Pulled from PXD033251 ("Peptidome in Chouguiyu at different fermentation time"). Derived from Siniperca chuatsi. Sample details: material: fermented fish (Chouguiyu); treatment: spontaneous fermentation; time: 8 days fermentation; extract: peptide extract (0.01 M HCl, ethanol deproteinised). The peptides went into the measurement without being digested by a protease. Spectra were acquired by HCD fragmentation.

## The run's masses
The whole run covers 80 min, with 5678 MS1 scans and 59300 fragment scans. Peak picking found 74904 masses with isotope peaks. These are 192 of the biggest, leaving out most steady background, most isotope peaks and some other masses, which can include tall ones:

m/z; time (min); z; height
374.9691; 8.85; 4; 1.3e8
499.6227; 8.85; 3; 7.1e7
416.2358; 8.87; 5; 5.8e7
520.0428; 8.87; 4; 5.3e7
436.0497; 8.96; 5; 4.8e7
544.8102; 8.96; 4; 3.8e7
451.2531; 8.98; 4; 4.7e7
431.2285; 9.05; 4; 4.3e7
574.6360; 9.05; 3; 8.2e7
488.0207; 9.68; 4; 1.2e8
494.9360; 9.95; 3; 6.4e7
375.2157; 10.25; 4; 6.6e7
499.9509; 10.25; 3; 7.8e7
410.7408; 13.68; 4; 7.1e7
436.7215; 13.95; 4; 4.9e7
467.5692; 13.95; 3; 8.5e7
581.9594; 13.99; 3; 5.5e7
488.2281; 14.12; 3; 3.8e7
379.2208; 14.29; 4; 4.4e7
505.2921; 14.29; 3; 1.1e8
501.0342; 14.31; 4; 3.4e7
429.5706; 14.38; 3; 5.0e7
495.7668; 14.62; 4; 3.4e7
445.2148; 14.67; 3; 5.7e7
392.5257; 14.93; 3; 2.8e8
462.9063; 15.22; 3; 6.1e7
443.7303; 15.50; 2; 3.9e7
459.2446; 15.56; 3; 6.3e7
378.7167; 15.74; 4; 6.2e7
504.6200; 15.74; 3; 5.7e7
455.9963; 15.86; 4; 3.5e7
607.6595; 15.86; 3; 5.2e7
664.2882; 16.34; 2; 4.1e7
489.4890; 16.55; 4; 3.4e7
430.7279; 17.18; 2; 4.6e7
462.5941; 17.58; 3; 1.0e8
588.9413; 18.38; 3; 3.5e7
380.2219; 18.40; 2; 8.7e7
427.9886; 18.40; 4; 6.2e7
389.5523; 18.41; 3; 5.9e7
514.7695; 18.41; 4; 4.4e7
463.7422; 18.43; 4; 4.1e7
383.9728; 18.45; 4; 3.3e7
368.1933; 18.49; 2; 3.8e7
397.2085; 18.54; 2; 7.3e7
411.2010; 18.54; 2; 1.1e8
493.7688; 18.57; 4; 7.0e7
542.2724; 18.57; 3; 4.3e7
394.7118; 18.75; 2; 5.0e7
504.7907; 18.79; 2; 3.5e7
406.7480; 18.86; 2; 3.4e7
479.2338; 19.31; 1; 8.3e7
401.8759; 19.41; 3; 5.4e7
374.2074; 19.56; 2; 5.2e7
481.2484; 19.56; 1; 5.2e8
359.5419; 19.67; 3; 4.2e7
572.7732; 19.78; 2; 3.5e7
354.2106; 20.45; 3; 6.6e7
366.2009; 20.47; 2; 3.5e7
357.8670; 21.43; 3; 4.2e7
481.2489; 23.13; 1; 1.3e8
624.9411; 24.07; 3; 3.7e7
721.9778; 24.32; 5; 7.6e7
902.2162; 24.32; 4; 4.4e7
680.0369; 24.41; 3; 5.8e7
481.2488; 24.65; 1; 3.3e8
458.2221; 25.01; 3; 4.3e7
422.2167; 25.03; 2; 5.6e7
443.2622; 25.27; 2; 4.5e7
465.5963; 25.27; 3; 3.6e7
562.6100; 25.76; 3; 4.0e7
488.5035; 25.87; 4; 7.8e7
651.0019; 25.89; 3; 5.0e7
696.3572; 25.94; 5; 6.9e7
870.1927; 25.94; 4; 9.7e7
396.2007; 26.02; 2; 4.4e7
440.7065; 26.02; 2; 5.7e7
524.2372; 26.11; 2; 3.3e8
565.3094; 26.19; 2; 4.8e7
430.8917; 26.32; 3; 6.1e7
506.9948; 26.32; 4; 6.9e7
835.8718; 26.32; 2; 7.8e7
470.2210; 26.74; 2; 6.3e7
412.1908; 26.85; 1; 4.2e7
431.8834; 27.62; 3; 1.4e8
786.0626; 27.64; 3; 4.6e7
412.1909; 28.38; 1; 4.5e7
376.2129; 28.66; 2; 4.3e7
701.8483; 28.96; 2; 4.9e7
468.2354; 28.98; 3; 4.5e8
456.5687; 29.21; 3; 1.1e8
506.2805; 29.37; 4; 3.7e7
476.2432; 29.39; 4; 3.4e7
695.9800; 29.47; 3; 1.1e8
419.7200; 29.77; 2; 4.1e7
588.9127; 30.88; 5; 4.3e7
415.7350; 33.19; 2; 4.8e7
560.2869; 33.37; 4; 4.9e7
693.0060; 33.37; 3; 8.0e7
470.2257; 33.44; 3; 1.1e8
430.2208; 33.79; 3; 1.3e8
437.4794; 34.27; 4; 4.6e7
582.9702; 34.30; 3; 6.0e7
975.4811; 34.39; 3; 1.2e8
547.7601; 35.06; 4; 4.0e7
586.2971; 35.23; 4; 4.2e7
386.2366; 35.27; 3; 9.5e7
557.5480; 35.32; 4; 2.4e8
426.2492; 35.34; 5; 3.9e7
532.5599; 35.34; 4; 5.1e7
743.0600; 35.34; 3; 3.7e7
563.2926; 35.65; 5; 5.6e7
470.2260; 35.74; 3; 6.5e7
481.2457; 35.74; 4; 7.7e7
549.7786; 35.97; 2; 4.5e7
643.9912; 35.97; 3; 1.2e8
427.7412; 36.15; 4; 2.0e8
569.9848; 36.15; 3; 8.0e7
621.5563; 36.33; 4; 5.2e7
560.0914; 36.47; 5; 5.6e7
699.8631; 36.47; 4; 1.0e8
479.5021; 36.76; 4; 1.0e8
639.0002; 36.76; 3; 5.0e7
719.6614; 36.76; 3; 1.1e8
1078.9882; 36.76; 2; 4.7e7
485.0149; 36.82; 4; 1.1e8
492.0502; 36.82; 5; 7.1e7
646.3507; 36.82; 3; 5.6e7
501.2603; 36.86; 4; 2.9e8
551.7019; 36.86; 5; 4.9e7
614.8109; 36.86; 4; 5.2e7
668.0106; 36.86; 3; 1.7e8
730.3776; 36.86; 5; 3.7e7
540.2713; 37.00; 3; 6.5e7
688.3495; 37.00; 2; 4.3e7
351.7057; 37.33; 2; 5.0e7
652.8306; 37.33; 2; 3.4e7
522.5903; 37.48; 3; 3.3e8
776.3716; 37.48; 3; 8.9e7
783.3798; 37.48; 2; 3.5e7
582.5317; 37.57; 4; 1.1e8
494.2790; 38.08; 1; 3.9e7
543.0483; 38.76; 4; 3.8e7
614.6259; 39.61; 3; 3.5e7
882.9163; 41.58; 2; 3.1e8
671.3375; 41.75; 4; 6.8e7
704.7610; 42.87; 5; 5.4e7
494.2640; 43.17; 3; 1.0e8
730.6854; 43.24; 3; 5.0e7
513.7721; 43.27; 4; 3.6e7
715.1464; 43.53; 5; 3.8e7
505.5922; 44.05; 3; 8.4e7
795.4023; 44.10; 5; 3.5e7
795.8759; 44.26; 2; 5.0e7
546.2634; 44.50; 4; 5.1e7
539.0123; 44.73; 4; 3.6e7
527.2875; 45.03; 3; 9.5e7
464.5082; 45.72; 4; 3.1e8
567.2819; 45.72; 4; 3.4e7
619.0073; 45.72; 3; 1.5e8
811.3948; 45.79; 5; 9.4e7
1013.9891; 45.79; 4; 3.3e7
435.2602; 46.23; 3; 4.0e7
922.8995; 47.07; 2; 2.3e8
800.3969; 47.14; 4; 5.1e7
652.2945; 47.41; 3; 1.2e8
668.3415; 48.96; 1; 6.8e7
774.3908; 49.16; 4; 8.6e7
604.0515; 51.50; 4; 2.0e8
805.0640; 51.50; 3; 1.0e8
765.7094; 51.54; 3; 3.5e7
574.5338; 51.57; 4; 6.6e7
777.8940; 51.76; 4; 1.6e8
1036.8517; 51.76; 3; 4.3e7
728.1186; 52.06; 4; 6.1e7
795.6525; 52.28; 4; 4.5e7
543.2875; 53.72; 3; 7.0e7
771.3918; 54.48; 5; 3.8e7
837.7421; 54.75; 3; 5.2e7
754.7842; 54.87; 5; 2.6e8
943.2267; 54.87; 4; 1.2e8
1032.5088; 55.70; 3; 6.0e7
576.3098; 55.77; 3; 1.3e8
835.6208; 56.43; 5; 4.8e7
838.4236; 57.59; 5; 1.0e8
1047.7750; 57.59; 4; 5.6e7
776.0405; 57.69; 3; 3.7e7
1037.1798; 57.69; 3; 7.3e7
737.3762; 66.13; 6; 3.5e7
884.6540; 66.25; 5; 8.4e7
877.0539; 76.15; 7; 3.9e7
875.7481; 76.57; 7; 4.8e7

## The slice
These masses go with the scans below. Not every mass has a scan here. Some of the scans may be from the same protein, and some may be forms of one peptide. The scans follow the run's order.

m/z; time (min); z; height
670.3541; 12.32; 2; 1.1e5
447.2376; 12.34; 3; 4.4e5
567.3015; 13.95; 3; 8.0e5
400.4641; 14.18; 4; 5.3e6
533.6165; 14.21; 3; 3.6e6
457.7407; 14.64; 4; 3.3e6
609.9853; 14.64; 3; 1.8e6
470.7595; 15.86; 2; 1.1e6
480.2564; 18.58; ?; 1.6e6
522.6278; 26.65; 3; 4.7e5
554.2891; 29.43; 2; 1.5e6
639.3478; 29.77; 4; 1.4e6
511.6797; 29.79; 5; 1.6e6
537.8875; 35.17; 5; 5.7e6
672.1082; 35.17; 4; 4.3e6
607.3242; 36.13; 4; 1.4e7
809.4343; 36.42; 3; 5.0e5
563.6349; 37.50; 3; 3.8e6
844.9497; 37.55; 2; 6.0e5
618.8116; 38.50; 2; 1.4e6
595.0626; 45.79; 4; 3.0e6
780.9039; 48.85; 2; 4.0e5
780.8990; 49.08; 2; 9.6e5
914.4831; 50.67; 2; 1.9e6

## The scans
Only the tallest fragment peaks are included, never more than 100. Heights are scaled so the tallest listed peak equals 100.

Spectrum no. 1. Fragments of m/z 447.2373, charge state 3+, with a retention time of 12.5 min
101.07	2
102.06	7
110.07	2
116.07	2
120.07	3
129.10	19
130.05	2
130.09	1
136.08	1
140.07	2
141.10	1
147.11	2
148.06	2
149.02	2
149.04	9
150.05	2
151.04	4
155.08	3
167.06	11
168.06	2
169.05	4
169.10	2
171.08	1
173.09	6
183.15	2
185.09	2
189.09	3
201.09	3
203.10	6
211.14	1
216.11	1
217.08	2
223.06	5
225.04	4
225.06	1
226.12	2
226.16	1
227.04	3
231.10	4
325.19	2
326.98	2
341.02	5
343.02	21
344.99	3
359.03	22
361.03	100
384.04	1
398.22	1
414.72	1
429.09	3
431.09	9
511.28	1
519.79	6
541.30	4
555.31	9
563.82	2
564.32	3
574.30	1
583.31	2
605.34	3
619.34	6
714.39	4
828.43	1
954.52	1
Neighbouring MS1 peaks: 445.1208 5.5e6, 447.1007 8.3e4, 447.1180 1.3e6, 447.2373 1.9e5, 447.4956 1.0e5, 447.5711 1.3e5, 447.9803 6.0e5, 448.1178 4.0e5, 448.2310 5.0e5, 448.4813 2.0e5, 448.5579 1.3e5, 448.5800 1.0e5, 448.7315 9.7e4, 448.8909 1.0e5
Proposed sequence: TEAPLNPKANRE
Est. probability: 0.90
From: Skeletal muscle alpha-actin (Q6TKP3, Siniperca chuatsi)
Peak identities: imm. E 102.06 | y1-H2O 130.05 | y1 148.06 | a2 203.10 | b2 231.10 | y7²⁺ 414.72 | y9-NH3²⁺ 511.28 | y9²⁺ 519.79 | y10²⁺ 555.31 | y6 714.39 | y7 828.43

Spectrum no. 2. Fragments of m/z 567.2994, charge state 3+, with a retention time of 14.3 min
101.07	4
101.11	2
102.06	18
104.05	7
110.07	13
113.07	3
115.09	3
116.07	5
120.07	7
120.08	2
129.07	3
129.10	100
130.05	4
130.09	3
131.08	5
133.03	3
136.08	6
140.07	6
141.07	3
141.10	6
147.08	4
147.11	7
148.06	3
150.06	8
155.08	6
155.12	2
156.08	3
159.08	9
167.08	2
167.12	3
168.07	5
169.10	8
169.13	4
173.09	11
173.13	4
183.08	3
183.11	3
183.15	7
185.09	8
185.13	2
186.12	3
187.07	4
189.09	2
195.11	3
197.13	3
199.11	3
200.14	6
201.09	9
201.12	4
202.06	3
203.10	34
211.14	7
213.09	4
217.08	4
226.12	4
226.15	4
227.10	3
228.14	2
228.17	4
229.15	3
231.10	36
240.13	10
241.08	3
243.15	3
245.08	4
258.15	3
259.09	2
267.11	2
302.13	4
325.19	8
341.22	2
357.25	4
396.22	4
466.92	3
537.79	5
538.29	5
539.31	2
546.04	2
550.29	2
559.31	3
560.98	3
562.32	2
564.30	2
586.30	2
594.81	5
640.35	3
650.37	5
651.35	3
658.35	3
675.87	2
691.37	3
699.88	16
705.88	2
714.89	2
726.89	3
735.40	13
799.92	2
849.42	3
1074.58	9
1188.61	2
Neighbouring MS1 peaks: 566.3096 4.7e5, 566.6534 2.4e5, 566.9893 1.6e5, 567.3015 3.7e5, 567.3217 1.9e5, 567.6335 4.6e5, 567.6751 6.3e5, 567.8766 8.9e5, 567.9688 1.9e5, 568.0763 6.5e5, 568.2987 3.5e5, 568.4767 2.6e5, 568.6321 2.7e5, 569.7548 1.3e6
Relative to scan 1, this peptide measures about 360.19 Da heavier. Recurring here: that scan's b2. Shifted by that mass, divided by the ion's charge: scan 1's y6 to 1074.58 (y9 here), y7 to 1188.61 (y10 here), y7²⁺ to 594.81 (y10²⁺ here), y9²⁺ to 699.88 (y12²⁺ here), y10²⁺ to 735.40 (y13²⁺ here).
Proposed sequence: TEAPLNPKANREKMT
Est. probability: 0.99
From: Skeletal muscle alpha-actin (Q6TKP3, Siniperca chuatsi)
Peak identities: imm. K 101.11 | y1-H2O 102.06 | imm. M 104.05 | y1 120.07 | a2 203.10 | b2-H2O 213.09 | b2 231.10 | b3 302.13 | int(PLN) 325.19 | int(APLN) 396.22 | y12³⁺ 466.92 | y9²⁺ 537.79 | y9²⁺ 13C 538.29 | y10-NH3²⁺ 586.30 | y10²⁺ 594.81 | y11²⁺ 651.35 | y12-NH3²⁺ 691.37 | y12²⁺ 699.88 | y13-NH3²⁺ 726.89 | y13²⁺ 735.40 | y14²⁺ 799.92 | y7 849.42 | y9 1074.58 | y10 1188.61

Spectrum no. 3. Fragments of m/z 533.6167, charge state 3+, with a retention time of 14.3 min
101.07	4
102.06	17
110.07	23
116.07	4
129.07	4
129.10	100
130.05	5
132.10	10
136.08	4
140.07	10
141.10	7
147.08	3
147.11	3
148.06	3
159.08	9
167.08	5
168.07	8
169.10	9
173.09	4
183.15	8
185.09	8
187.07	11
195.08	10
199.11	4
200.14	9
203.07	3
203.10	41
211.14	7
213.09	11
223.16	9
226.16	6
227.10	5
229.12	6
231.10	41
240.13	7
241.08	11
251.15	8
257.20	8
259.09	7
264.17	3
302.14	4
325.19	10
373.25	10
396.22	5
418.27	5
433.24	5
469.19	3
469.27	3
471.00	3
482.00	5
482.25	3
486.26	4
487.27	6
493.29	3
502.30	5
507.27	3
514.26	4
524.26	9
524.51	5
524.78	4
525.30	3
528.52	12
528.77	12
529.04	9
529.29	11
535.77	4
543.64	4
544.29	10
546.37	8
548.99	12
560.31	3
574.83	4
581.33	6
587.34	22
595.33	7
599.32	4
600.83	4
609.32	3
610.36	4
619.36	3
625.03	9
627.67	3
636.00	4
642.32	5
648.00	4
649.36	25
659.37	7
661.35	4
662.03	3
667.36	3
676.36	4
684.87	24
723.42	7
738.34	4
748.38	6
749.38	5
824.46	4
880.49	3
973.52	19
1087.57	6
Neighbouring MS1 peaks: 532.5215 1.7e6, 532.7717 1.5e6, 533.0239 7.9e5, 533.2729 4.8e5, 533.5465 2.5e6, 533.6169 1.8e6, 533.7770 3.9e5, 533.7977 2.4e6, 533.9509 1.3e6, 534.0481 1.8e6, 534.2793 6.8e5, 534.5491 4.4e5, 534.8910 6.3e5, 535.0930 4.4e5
Relative to scan 2, this peptide measures about 101.05 Da lighter. The peaks in common include scan 2's b2 and b3. Shifted by that mass, divided by the ion's charge: that scan's y7 to 748.38 (y6 here), y9 to 973.52 (y8 here), y9²⁺ to 487.27 (y8²⁺ here), y10 to 1087.57 (y9 here), y10²⁺ to 544.29 (y9²⁺ here).
Proposed sequence: TEAPLNPKANREKM
Est. probability: 0.99
From: Skeletal muscle alpha-actin (Q6TKP3, Siniperca chuatsi)
Peak identities: imm. E 102.06 | a2 203.10 | b2-H2O 213.09 | b2 231.10 | b3 302.14 | int(PLN) 325.19 | int(APLN) 396.22 | y11³⁺ 433.24 | y8²⁺ 487.27 | y9-NH3²⁺ 535.77 | y9²⁺ 544.29 | y10²⁺ 600.83 | y11²⁺ 649.36 | y12-NH3²⁺ 676.36 | y12²⁺ 684.87 | y6 748.38 | y8 973.52 | y9 1087.57

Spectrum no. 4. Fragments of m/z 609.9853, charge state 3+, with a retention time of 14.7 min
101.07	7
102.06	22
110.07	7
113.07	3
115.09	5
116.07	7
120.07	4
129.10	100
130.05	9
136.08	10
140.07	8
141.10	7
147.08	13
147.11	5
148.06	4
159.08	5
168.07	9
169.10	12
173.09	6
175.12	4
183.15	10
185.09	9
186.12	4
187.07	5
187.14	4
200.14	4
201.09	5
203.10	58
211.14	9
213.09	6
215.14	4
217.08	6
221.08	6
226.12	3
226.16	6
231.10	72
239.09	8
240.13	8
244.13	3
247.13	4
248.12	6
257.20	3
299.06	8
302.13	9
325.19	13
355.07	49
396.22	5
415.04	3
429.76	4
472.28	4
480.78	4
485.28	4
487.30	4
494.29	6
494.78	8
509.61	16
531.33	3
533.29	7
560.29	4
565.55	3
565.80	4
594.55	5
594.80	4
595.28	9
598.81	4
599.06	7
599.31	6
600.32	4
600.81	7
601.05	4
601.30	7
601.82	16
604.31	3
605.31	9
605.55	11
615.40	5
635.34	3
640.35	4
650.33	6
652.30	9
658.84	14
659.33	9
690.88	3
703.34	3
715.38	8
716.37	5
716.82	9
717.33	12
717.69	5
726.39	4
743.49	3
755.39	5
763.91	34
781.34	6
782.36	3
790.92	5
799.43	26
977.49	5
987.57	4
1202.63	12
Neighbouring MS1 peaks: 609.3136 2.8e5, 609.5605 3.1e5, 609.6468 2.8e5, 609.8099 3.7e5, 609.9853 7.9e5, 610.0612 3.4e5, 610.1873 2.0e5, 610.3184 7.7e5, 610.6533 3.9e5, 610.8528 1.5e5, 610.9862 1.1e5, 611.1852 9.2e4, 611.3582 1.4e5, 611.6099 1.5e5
Relative to scan 2, the neutral mass is about 128.06 Da heavier. The peaks in common include that scan's b2 and b3. Shifted by that mass, divided by the ion's charge: that scan's y1 to 248.12 (y2 here), y7 to 977.49 (y8 here), y9 to 1202.63 (y10 here), y9²⁺ to 601.82 (y10²⁺ here), y10²⁺ to 658.84 (y11²⁺ here).
Proposed sequence: TEAPLNPKANREKMTQ
Est. probability: 0.99
From: Skeletal muscle alpha-actin (Q6TKP3, Siniperca chuatsi)
Peak identities: imm. Q 101.07 | imm. E 102.06 | y1-NH3 130.05 | y1 147.08 | a2 203.10 | b2-H2O 213.09 | b2 231.10 | y2 248.12 | b3 302.13 | int(PLN) 325.19 | int(APLN) 396.22 | y13³⁺ 509.61 | y14³⁺ 533.29 | y10²⁺ 601.82 | p-NH3³⁺ 604.31 | y11-NH3²⁺ 650.33 | y11²⁺ 658.84 | y12²⁺ 715.38 | y13-NH3²⁺ 755.39 | y13²⁺ 763.91 | b14²⁺ 790.92 | y14²⁺ 799.43 | y8 977.49 | y10 1202.63

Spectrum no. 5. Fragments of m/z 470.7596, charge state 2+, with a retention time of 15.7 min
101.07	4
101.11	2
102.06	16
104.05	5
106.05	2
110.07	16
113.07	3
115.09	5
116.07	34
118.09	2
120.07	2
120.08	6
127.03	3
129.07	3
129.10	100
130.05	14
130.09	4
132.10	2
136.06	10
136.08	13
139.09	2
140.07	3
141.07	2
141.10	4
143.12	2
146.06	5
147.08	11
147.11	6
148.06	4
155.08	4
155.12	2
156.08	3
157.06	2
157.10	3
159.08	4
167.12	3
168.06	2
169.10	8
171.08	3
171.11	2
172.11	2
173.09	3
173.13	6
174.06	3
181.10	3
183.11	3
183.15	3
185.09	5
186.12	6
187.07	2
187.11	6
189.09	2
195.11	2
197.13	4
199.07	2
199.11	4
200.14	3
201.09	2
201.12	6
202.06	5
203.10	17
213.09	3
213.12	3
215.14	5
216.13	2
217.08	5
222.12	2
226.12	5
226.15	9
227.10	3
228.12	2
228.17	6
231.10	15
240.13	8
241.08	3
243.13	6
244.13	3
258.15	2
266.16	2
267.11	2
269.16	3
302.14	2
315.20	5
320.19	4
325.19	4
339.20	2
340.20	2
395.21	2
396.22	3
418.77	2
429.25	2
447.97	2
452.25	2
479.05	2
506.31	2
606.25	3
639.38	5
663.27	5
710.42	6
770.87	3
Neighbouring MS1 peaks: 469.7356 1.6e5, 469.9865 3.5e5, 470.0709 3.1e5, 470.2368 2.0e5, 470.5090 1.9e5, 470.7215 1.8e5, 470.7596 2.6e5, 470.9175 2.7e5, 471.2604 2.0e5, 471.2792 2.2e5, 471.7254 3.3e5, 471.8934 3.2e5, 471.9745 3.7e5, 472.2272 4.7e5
Proposed sequence: TEAPLNPKA
Est. probability: 0.45
Other possibilities: other [0.55]
From: Skeletal muscle alpha-actin (Q6TKP3, Siniperca chuatsi), if the peptide is right
Peak identities: imm. K 101.11 | imm. E 102.06 | y2-H2O 200.14 | y2-NH3 201.12 | a2 203.10 | b2-H2O 213.09 | b2 231.10 | b3 302.14 | y3 315.20 | y6²⁺ 320.19 | y4 429.25 | y6 639.38 | y7 710.42

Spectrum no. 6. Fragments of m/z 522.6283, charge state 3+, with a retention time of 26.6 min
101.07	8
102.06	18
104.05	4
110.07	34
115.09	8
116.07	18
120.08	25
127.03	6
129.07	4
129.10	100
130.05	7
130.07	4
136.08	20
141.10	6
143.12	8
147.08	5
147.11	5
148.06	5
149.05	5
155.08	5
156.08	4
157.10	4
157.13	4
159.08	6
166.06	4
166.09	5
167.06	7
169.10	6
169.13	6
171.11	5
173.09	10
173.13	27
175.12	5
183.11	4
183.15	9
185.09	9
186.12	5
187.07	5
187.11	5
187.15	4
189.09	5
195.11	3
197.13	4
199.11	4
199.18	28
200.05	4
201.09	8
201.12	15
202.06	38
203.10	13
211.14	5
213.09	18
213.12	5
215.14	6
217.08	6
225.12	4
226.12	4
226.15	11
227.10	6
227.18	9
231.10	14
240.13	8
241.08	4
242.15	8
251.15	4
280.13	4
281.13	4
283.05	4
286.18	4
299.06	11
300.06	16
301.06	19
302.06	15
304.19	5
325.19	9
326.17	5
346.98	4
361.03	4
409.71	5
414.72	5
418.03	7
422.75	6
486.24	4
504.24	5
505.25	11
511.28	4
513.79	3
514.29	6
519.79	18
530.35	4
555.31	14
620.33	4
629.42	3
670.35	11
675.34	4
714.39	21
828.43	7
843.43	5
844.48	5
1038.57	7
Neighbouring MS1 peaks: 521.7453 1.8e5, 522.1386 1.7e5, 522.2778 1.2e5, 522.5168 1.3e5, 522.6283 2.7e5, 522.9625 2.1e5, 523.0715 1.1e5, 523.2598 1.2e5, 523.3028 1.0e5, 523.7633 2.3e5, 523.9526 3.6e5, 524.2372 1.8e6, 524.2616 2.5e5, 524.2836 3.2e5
Compared with scan 1, this peptide measures about 226.17 Da heavier. Recurring here: scan 1's y1, y6, y7, y7²⁺, y9²⁺ and y10²⁺.
Proposed sequence: LLTEAPLNPKANRE
Est. probability: 0.90
From: Skeletal muscle alpha-actin (Q6TKP3, Siniperca chuatsi)
Peak identities: imm. E 102.06 | y1-H2O 130.05 | y1 148.06 | a2 199.18 | b2 227.18 | y7²⁺ 414.72 | y9-NH3²⁺ 511.28 | y9²⁺ 519.79 | y10²⁺ 555.31 | y12²⁺ 670.35 | y6 714.39 | y7 828.43 | y9 1038.57

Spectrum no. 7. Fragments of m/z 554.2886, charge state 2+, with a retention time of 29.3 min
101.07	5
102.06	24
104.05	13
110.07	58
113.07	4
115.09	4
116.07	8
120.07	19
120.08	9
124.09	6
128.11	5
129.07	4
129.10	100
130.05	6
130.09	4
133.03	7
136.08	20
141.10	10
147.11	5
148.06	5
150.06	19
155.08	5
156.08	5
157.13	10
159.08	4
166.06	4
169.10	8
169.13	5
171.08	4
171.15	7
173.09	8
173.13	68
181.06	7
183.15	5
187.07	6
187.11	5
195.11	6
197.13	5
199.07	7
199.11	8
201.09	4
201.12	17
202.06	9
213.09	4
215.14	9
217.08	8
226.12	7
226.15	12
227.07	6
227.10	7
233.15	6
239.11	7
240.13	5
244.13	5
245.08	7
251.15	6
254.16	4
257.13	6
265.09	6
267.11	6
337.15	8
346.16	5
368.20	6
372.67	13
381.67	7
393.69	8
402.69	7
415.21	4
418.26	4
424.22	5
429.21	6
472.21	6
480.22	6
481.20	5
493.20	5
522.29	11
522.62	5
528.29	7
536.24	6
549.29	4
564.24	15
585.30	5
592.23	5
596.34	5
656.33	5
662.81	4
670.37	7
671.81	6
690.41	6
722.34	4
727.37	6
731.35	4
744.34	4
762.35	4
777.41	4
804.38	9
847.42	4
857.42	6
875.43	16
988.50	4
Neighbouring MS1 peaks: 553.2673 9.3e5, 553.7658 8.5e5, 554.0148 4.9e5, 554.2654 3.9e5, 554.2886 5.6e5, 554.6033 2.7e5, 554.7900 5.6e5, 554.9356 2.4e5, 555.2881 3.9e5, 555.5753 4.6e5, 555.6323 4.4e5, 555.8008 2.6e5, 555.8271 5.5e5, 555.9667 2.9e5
Proposed sequence: APEEHPTLLT
Est. probability: 0.95
From: Skeletal muscle alpha-actin (Q6TKP3, Siniperca chuatsi)
Peak identities: y1-H2O 102.06 | imm. H 110.07 | y1 120.07 | a2 141.10 | b2 169.10 | y2-H2O 215.14 | y2 233.15 | b7-H2O²⁺ 372.67 | b7²⁺ 381.67 | b8-H2O²⁺ 429.21 | int(PEEH) 493.20 | a5 536.24 | b5 564.24 | b7-H2O 744.34 | b7 762.35 | b8-H2O 857.42 | b8 875.43 | b9 988.50

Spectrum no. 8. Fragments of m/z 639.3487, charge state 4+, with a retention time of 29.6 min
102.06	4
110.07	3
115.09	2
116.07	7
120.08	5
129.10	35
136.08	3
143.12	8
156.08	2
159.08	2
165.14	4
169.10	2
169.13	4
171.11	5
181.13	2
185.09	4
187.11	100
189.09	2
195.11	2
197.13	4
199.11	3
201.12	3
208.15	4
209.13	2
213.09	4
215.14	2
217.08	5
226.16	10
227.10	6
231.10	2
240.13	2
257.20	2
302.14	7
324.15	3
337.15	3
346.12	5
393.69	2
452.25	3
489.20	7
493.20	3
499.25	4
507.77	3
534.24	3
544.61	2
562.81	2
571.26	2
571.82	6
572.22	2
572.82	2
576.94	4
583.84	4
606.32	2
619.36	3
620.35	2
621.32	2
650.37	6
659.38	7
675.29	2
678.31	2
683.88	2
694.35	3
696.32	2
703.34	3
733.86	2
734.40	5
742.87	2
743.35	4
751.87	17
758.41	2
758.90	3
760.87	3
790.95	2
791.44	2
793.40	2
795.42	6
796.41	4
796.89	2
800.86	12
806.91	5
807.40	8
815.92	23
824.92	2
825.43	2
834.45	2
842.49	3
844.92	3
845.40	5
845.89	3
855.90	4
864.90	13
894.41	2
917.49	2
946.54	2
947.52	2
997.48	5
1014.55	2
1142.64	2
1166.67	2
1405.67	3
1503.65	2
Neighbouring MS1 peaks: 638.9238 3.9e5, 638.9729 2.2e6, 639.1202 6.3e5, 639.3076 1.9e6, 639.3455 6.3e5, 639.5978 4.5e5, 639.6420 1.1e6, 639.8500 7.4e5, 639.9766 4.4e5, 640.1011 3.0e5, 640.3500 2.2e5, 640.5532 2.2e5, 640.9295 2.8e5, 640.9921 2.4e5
Proposed sequence: VAPEEHPTLLTEAPLNPKANREK
Est. probability: 0.90
From: Skeletal muscle alpha-actin (Q6TKP3, Siniperca chuatsi)
Peak identities: imm. E 102.06 | imm. H 110.07 | y1-H2O 129.10 | a2 143.12 | b2 171.11 | y10²⁺ 583.84 | y11²⁺ 619.36 | y12²⁺ 683.88 | y13²⁺ 734.40 | y14²⁺ 790.95 | y21³⁺ 795.42 | y7 842.49 | y17²⁺ 946.54 | y10 1166.67

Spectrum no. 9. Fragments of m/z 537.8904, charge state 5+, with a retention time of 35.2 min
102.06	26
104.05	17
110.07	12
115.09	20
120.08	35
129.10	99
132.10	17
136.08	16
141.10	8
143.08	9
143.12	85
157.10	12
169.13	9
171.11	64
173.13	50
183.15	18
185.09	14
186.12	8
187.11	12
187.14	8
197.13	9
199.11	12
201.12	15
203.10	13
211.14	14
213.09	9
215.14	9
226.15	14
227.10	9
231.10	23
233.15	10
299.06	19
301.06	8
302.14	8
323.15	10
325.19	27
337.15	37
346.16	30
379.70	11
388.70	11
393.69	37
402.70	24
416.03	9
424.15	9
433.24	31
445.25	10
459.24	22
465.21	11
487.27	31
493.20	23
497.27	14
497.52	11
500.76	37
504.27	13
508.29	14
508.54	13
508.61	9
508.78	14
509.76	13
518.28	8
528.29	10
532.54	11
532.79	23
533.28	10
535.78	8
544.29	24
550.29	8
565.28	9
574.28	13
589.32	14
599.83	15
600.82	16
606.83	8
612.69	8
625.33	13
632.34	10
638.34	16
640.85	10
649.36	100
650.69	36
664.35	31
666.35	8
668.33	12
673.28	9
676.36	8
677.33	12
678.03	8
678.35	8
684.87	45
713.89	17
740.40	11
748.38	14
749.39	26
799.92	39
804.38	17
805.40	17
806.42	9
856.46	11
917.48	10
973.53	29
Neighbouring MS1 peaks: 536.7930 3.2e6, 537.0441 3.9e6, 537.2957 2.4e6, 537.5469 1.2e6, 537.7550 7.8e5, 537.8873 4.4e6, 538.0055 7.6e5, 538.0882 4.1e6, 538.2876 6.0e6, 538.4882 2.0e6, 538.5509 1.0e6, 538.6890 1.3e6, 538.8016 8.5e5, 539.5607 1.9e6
Against scan 8, this peptide measures about 131.05 Da heavier. Recurring here: scan 8's b2. Shifted by that mass, divided by the ion's charge: that scan's y7 to 973.53 (y8 here), y10²⁺ to 649.36 (y11²⁺ here), y11²⁺ to 684.87 (y12²⁺ here), y12²⁺ to 749.39 (y13²⁺ here), y14²⁺ to 856.46 (y15²⁺ here).
Proposed sequence: VAPEEHPTLLTEAPLNPKANREKM
Est. probability: 0.90
From: Skeletal muscle alpha-actin (Q6TKP3, Siniperca chuatsi)
Peak identities: imm. E 102.06 | imm. M 104.05 | imm. H 110.07 | a2 143.12 | b2 171.11 | int(TEA) 302.14 | b6-H2O²⁺ 323.15 | int(PLN) 325.19 | y11³⁺ 433.24 | int(EHPT) 465.21 | y8²⁺ 487.27 | int(PEEH) 493.20 | int(NREK) 528.29 | y9-NH3²⁺ 535.78 | b10²⁺ 544.29 | y10²⁺ 600.82 | y11-NH3²⁺ 640.85 | y11²⁺ 649.36 | y12-NH3²⁺ 676.36 | y5 677.33 | y12²⁺ 684.87 | y13-H2O²⁺ 740.40 | y6 748.38 | y13²⁺ 749.39 | b15²⁺ 799.92 | y15²⁺ 856.46 | y8 973.53

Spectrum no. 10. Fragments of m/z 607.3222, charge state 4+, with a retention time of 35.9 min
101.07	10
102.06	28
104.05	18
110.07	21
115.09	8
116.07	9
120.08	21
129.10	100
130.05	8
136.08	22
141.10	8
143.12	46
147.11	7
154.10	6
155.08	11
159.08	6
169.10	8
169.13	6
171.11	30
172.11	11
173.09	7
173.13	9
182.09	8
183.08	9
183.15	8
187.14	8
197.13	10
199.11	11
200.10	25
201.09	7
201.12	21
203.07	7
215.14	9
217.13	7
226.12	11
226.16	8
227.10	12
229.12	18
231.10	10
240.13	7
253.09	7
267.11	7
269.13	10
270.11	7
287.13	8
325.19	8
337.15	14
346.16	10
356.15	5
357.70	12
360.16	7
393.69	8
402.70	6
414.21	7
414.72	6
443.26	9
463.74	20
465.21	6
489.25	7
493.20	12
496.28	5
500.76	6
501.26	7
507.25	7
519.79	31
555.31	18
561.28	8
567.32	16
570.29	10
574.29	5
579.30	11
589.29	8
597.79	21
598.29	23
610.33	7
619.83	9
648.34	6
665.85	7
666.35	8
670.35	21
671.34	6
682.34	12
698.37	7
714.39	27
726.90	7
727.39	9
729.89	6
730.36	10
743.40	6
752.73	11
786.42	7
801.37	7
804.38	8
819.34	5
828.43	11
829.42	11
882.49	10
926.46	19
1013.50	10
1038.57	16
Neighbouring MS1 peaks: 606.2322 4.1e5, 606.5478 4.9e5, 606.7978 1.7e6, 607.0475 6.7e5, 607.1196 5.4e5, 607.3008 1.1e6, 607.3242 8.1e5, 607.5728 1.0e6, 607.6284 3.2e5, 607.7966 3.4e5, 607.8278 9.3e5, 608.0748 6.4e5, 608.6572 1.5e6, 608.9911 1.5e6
Against scan 8, this peptide measures about 128.11 Da lighter. Shared peaks include scan 8's b2. Moved by the same mass, divided by the ion's charge: that scan's y7 to 714.39 (y6 here), y10 to 1038.57 (y9 here), y10²⁺ to 519.79 (y9²⁺ here), y11²⁺ to 555.31 (y10²⁺ here), y12²⁺ to 619.83 (y11²⁺ here).
Proposed sequence: VAPEEHPTLLTEAPLNPKANRE
Est. probability: 0.90
From: Skeletal muscle alpha-actin (Q6TKP3, Siniperca chuatsi)
Peak identities: imm. E 102.06 | imm. H 110.07 | y1-H2O 130.05 | a2 143.12 | b2 171.11 | y2-NH3 287.13 | int(PLN) 325.19 | int(PEE) 356.15 | y6²⁺ 357.70 | y7²⁺ 414.72 | int(EHPT) 465.21 | y4 489.25 | int(PEEH) 493.20 | y9²⁺ 519.79 | y10²⁺ 555.31 | y11²⁺ 619.83 | y12²⁺ 670.35 | y6 714.39 | y13²⁺ 726.90 | y13²⁺ 13C 727.39 | y20³⁺ 752.73 | y7 828.43 | y16²⁺ 882.49 | y9 1038.57

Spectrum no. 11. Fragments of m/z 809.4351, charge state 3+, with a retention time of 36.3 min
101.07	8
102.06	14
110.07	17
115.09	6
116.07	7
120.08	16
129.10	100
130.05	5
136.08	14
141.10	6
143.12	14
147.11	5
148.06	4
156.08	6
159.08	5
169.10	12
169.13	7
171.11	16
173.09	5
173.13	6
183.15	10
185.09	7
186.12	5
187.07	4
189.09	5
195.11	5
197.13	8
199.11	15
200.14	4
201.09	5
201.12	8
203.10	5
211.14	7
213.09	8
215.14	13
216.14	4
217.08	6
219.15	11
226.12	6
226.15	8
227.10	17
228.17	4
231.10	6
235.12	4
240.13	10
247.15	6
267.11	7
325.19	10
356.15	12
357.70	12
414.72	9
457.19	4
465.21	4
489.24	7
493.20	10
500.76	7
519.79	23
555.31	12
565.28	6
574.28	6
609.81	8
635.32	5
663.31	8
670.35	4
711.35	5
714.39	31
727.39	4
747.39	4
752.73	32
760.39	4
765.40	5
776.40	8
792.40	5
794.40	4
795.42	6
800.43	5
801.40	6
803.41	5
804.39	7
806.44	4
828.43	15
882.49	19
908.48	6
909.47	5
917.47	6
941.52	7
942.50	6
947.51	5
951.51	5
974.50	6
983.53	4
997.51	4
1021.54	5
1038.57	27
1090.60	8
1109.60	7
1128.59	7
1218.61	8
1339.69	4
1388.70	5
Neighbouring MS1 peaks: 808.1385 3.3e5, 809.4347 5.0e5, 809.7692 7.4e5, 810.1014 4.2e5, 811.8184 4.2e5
Same neutral mass as scan 10, at another charge and at about the same time. Recurring here: scan 10's y7, y7²⁺, y9, y9²⁺, y10²⁺, y12²⁺, y16²⁺ and y20³⁺.
Proposed sequence: VAPEEHPTLLTEAPLNPKANRE
Est. probability: 0.90
From: Skeletal muscle alpha-actin (Q6TKP3, Siniperca chuatsi)
Peak identities: imm. E 102.06 | imm. H 110.07 | y1-H2O 130.05 | a2 143.12 | y1 148.06 | b2 171.11 | int(PLN) 325.19 | int(PEE) 356.15 | y6²⁺ 357.70 | y7²⁺ 414.72 | int(EHPT) 465.21 | y4 489.24 | int(PEEH) 493.20 | y9²⁺ 519.79 | y10²⁺ 555.31 | b6 663.31 | y12²⁺ 670.35 | y6 714.39 | y20³⁺ 752.73 | y21³⁺ 776.40 | y7 828.43 | y16²⁺ 882.49 | y8 941.52 | y17-NH3²⁺ 942.50 | b9 974.50 | y9-NH3 1021.54 | y9 1038.57 | y10 1109.60 | y20²⁺ 1128.59 | y12 1339.69 | b13 1388.70

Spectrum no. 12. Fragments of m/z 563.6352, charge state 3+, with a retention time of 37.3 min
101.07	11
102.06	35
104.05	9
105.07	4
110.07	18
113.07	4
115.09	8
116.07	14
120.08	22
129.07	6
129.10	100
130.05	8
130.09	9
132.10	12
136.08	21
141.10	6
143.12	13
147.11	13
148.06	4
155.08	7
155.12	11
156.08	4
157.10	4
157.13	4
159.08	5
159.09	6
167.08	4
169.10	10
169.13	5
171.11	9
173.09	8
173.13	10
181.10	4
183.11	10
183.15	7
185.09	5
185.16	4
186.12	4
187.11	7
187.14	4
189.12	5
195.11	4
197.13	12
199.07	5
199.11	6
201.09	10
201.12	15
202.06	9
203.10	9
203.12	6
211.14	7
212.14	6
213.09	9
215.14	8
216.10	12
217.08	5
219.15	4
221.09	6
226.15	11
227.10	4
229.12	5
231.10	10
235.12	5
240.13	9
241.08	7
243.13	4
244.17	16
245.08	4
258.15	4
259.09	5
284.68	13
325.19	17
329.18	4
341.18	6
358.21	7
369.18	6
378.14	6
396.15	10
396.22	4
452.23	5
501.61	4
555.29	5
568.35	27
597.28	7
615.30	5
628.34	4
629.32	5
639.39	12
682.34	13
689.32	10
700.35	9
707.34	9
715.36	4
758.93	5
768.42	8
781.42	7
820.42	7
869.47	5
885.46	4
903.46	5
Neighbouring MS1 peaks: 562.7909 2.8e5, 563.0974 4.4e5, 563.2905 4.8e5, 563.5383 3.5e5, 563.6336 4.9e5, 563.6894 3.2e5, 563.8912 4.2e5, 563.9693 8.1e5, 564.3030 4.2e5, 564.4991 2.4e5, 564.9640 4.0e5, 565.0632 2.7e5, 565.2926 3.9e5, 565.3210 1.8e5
Proposed sequence: EEHPTLLTEAPLNPK
Est. probability: 0.99
From: Skeletal muscle alpha-actin (Q6TKP3, Siniperca chuatsi)
Peak identities: a1 102.06 | imm. H 110.07 | y1-H2O 129.10 | y1-NH3 130.09 | y1 147.11 | y2-H2O 226.15 | a2 231.10 | b2-H2O 241.08 | y2 244.17 | b2 259.09 | y5²⁺ 284.68 | int(PLN) 325.19 | y3-NH3 341.18 | y3 358.21 | b3-H2O 378.14 | b3 396.15 | b8-H2O²⁺ 452.23 | y5 568.35 | y6 639.39 | b6-H2O 689.32 | b6 707.34 | y7 768.42 | b7 820.42 | y8 869.47 | b8-H2O 903.46

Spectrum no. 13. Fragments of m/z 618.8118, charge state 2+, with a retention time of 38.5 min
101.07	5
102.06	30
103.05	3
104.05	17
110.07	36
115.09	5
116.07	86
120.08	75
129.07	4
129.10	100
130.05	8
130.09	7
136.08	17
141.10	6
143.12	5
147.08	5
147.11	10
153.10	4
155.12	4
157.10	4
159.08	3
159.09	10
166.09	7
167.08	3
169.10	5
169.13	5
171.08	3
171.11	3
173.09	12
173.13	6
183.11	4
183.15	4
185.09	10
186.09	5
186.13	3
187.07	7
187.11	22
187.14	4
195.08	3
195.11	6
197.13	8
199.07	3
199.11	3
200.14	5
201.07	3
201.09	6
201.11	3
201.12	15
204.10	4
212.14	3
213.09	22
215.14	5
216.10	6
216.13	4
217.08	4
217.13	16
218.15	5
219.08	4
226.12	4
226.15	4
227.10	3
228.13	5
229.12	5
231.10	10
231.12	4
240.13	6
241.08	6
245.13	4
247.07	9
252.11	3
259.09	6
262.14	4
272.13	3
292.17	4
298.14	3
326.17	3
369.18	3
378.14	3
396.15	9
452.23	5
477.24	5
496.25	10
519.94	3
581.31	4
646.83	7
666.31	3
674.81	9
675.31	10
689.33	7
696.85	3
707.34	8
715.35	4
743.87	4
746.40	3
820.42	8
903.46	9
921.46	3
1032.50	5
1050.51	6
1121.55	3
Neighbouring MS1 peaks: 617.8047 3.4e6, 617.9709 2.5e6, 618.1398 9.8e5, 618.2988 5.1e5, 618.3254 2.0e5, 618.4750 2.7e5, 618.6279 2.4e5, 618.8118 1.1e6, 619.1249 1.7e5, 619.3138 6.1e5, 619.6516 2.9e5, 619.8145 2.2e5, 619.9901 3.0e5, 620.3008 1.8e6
Against scan 12, the neutral mass is about 452.27 Da lighter. The peaks in common include that scan's b2, b3, b6 and b7. Moved by the same mass: scan 12's y5 to 116.07 (y1 here), y6 to 187.11 (y2 here).
Proposed sequence: EEHPTLLTEAP
Est. probability: 0.99
From: Skeletal muscle alpha-actin (Q6TKP3, Siniperca chuatsi)
Peak identities: a1 102.06 | imm. H 110.07 | y1 116.07 | y2-H2O 169.10 | y2 187.11 | a2 231.10 | b2-H2O 241.08 | b2 259.09 | y3-H2O 298.14 | b3-H2O 378.14 | b3 396.15 | b8-H2O²⁺ 452.23 | b6-H2O 689.33 | b6 707.34 | b7 820.42 | b8-H2O 903.46 | b8 921.46 | b9-H2O 1032.50 | b9 1050.51 | b10 1121.55

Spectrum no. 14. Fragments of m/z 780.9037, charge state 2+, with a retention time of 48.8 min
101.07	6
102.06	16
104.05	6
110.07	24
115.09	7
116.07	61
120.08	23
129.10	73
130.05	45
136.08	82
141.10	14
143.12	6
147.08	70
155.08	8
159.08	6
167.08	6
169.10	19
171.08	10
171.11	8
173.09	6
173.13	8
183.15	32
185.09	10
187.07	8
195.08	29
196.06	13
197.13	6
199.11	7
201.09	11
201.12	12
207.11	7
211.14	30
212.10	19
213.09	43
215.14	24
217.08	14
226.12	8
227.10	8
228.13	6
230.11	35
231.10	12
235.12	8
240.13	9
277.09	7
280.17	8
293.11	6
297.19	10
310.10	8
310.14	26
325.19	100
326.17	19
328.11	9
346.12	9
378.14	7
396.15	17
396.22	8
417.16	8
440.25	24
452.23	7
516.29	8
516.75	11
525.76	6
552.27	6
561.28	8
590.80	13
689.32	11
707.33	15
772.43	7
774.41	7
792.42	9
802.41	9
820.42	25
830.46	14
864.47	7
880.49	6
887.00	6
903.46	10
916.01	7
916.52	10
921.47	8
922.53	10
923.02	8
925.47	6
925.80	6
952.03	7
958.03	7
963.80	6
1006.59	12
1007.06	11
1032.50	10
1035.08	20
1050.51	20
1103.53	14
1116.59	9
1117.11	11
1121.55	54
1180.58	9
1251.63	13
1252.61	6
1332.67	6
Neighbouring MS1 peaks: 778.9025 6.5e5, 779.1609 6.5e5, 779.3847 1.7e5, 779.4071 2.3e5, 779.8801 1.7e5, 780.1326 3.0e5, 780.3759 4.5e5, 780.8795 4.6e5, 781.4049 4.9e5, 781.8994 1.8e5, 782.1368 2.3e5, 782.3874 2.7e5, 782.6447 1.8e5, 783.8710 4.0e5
Against scan 12, the neutral mass is about 128.09 Da lighter. The peaks in common include that scan's b3, b6 and b7. Shifted by that mass: scan 12's y2 to 116.07 (y1 here), y3 to 230.11 (y2 here), y5 to 440.25 (y4 here).
Proposed sequence: EEHPTLLTEAPLNP
Est. probability: 0.99
From: Skeletal muscle alpha-actin (Q6TKP3, Siniperca chuatsi)
Peak identities: a1 102.06 | imm. H 110.07 | y1 116.07 | y2-H2O 212.10 | y2-NH3 213.09 | y2 230.11 | a2 231.10 | y3-H2O 325.19 | b3-H2O 378.14 | b3 396.15 | int(APLN) 396.22 | y4 440.25 | b8-H2O²⁺ 452.23 | b9-H2O²⁺ 516.75 | b9²⁺ 525.76 | b10-H2O²⁺ 552.27 | b10²⁺ 561.28 | b6-H2O 689.32 | b6 707.33 | a7 792.42 | b7-H2O 802.41 | b7 820.42 | b8-H2O 903.46 | b8 921.47 | b9-H2O 1032.50 | b9 1050.51 | b10-H2O 1103.53 | b10 1121.55

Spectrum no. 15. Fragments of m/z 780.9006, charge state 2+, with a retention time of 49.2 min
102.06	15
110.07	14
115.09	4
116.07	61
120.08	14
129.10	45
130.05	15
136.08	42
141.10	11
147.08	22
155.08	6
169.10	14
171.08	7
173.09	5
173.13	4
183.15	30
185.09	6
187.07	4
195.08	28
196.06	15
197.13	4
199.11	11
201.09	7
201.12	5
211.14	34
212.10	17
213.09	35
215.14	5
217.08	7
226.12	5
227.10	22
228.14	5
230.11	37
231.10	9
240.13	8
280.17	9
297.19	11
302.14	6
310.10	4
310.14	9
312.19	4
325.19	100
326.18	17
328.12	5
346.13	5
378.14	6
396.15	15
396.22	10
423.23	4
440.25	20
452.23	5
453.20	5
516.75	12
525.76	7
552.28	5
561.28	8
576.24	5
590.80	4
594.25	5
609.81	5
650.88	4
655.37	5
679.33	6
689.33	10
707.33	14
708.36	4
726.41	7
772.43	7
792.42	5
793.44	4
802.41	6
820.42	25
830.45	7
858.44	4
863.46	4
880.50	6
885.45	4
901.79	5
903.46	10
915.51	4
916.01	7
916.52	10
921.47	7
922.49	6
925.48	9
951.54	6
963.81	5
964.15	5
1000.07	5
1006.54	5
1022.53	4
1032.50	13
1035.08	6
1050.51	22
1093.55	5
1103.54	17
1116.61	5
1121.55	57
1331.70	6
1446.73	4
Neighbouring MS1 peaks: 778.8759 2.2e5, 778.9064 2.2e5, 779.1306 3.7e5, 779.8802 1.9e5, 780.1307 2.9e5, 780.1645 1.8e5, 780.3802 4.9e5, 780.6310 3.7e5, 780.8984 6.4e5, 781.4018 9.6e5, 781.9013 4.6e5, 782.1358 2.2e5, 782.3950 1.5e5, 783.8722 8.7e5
The same precursor as scan 14 and at about the same time. Recurring here: that scan's b8, b9, b9²⁺, b10, b10²⁺, y1, y2 and y4.
Proposed sequence: EEHPTLLTEAPLNP
Est. probability: 0.99
From: Skeletal muscle alpha-actin (Q6TKP3, Siniperca chuatsi)
Peak identities: a1 102.06 | imm. H 110.07 | y1 116.07 | y2-H2O 212.10 | y2-NH3 213.09 | y2 230.11 | a2 231.10 | int(TEA) 302.14 | int(PTL) 312.19 | y3-H2O 325.19 | b3-H2O 378.14 | b3 396.15 | y4-NH3 423.23 | y4 440.25 | b8-H2O²⁺ 452.23 | b9-H2O²⁺ 516.75 | b9²⁺ 525.76 | b10-H2O²⁺ 552.28 | b10²⁺ 561.28 | b5-H2O 576.24 | b5 594.25 | b11²⁺ 609.81 | int(PTLLTE) 655.37 | b6-H2O 689.33 | b6 707.33 | b7-H2O 802.41 | b7 820.42 | b8-H2O 903.46 | b8 921.47 | b9-H2O 1032.50 | b9 1050.51 | a10 1093.55 | b10-H2O 1103.54 | b10 1121.55 | b12 1331.70

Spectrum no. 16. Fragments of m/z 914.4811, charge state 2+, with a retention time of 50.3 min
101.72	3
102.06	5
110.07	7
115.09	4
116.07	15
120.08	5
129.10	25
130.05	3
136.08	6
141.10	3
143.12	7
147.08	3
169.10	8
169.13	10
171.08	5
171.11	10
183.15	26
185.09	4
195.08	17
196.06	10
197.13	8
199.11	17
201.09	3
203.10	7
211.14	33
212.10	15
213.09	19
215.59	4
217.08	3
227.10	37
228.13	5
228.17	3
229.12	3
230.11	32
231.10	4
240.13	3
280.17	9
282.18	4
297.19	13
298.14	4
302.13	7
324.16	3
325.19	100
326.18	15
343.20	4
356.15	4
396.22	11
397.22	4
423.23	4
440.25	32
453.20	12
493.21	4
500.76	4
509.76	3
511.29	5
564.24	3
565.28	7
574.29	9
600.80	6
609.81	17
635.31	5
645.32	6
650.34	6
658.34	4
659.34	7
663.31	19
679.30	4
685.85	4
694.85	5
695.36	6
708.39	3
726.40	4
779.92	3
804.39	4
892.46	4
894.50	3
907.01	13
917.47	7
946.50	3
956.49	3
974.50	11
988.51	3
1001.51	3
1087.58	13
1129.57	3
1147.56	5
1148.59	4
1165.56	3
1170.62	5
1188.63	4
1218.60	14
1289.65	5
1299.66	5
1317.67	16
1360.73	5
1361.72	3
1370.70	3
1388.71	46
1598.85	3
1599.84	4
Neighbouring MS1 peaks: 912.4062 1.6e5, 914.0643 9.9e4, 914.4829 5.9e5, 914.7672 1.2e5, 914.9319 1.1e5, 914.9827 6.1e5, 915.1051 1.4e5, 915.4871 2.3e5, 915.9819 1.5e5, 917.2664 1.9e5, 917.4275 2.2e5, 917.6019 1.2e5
Relative to scan 14, this peptide measures about 267.15 Da heavier. Recurring here: scan 14's y1, y2 and y4. Shifted by that mass: scan 14's b3 to 663.31 (b6 here), b6 to 974.50 (b9 here), b7 to 1087.58 (b10 here), b8 to 1188.63 (b11 here), b9 to 1317.67 (b12 here).
Proposed sequence: VAPEEHPTLLTEAPLNP
Est. probability: 0.99
From: Skeletal muscle alpha-actin (Q6TKP3, Siniperca chuatsi)
Peak identities: imm. E 102.06 | imm. H 110.07 | y1 116.07 | a2 143.12 | b2 171.11 | y2-H2O 212.10 | y2-NH3 213.09 | y2 230.11 | int(APL) 282.18 | int(APE) 298.14 | int(TEA) 302.13 | y3-H2O 325.19 | y3 343.20 | int(PEE) 356.15 | int(APLN) 396.22 | y4-NH3 423.23 | y4 440.25 | int(PEEH) 493.21 | y5 511.29 | a6 635.31 | b12-H2O²⁺ 650.34 | b12²⁺ 659.34 | b6 663.31 | b13-H2O²⁺ 685.85 | b13²⁺ 694.85 | a9 946.50 | b9-H2O 956.49 | b9 974.50 | b10 1087.58 | b11-H2O 1170.62 | b11 1188.63 | b12-H2O 1299.66 | b12 1317.67 | b13-H2O 1370.70 | b13 1388.71 | b15 1598.85 | b15 13C 1599.84

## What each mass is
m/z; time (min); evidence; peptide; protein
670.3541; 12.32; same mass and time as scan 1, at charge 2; TEAPLNPKANRE; Skeletal muscle alpha-actin (Q6TKP3)
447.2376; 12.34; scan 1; TEAPLNPKANRE; Skeletal muscle alpha-actin (Q6TKP3)
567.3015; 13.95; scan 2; TEAPLNPKANREKMT; Skeletal muscle alpha-actin (Q6TKP3)
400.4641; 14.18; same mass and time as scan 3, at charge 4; TEAPLNPKANREKM; Skeletal muscle alpha-actin (Q6TKP3)
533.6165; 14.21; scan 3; TEAPLNPKANREKM; Skeletal muscle alpha-actin (Q6TKP3)
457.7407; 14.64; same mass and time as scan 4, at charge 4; TEAPLNPKANREKMTQ; Skeletal muscle alpha-actin (Q6TKP3)
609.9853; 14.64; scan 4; TEAPLNPKANREKMTQ; Skeletal muscle alpha-actin (Q6TKP3)
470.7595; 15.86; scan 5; TEAPLNPKA (only a guess); Skeletal muscle alpha-actin (Q6TKP3), if the peptide is right
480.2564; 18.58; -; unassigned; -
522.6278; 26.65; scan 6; LLTEAPLNPKANRE; Skeletal muscle alpha-actin (Q6TKP3)
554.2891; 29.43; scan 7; APEEHPTLLT; Skeletal muscle alpha-actin (Q6TKP3)
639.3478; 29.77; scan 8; VAPEEHPTLLTEAPLNPKANREK; Skeletal muscle alpha-actin (Q6TKP3)
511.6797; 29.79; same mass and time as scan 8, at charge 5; VAPEEHPTLLTEAPLNPKANREK; Skeletal muscle alpha-actin (Q6TKP3)
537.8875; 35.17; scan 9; VAPEEHPTLLTEAPLNPKANREKM; Skeletal muscle alpha-actin (Q6TKP3)
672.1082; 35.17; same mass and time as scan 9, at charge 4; VAPEEHPTLLTEAPLNPKANREKM; Skeletal muscle alpha-actin (Q6TKP3)
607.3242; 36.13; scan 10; VAPEEHPTLLTEAPLNPKANRE; Skeletal muscle alpha-actin (Q6TKP3)
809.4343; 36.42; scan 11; VAPEEHPTLLTEAPLNPKANRE; Skeletal muscle alpha-actin (Q6TKP3)
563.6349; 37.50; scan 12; EEHPTLLTEAPLNPK; Skeletal muscle alpha-actin (Q6TKP3)
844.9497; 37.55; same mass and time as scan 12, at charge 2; EEHPTLLTEAPLNPK; Skeletal muscle alpha-actin (Q6TKP3)
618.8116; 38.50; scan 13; EEHPTLLTEAP; Skeletal muscle alpha-actin (Q6TKP3)
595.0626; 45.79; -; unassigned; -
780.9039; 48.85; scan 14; EEHPTLLTEAPLNP; Skeletal muscle alpha-actin (Q6TKP3)
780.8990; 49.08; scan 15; EEHPTLLTEAPLNP; Skeletal muscle alpha-actin (Q6TKP3)
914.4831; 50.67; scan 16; VAPEEHPTLLTEAPLNP; Skeletal muscle alpha-actin (Q6TKP3)

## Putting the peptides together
- Scans 1, 2, 3, 4, 6, 7, 8, 9, 10, 11, 12, 13, 14, 15 and 16: 13 peptides of Skeletal muscle alpha-actin (Q6TKP3, Siniperca chuatsi). These scans cover residues 98-123 of its 377 residues. Scan 5 may belong here too.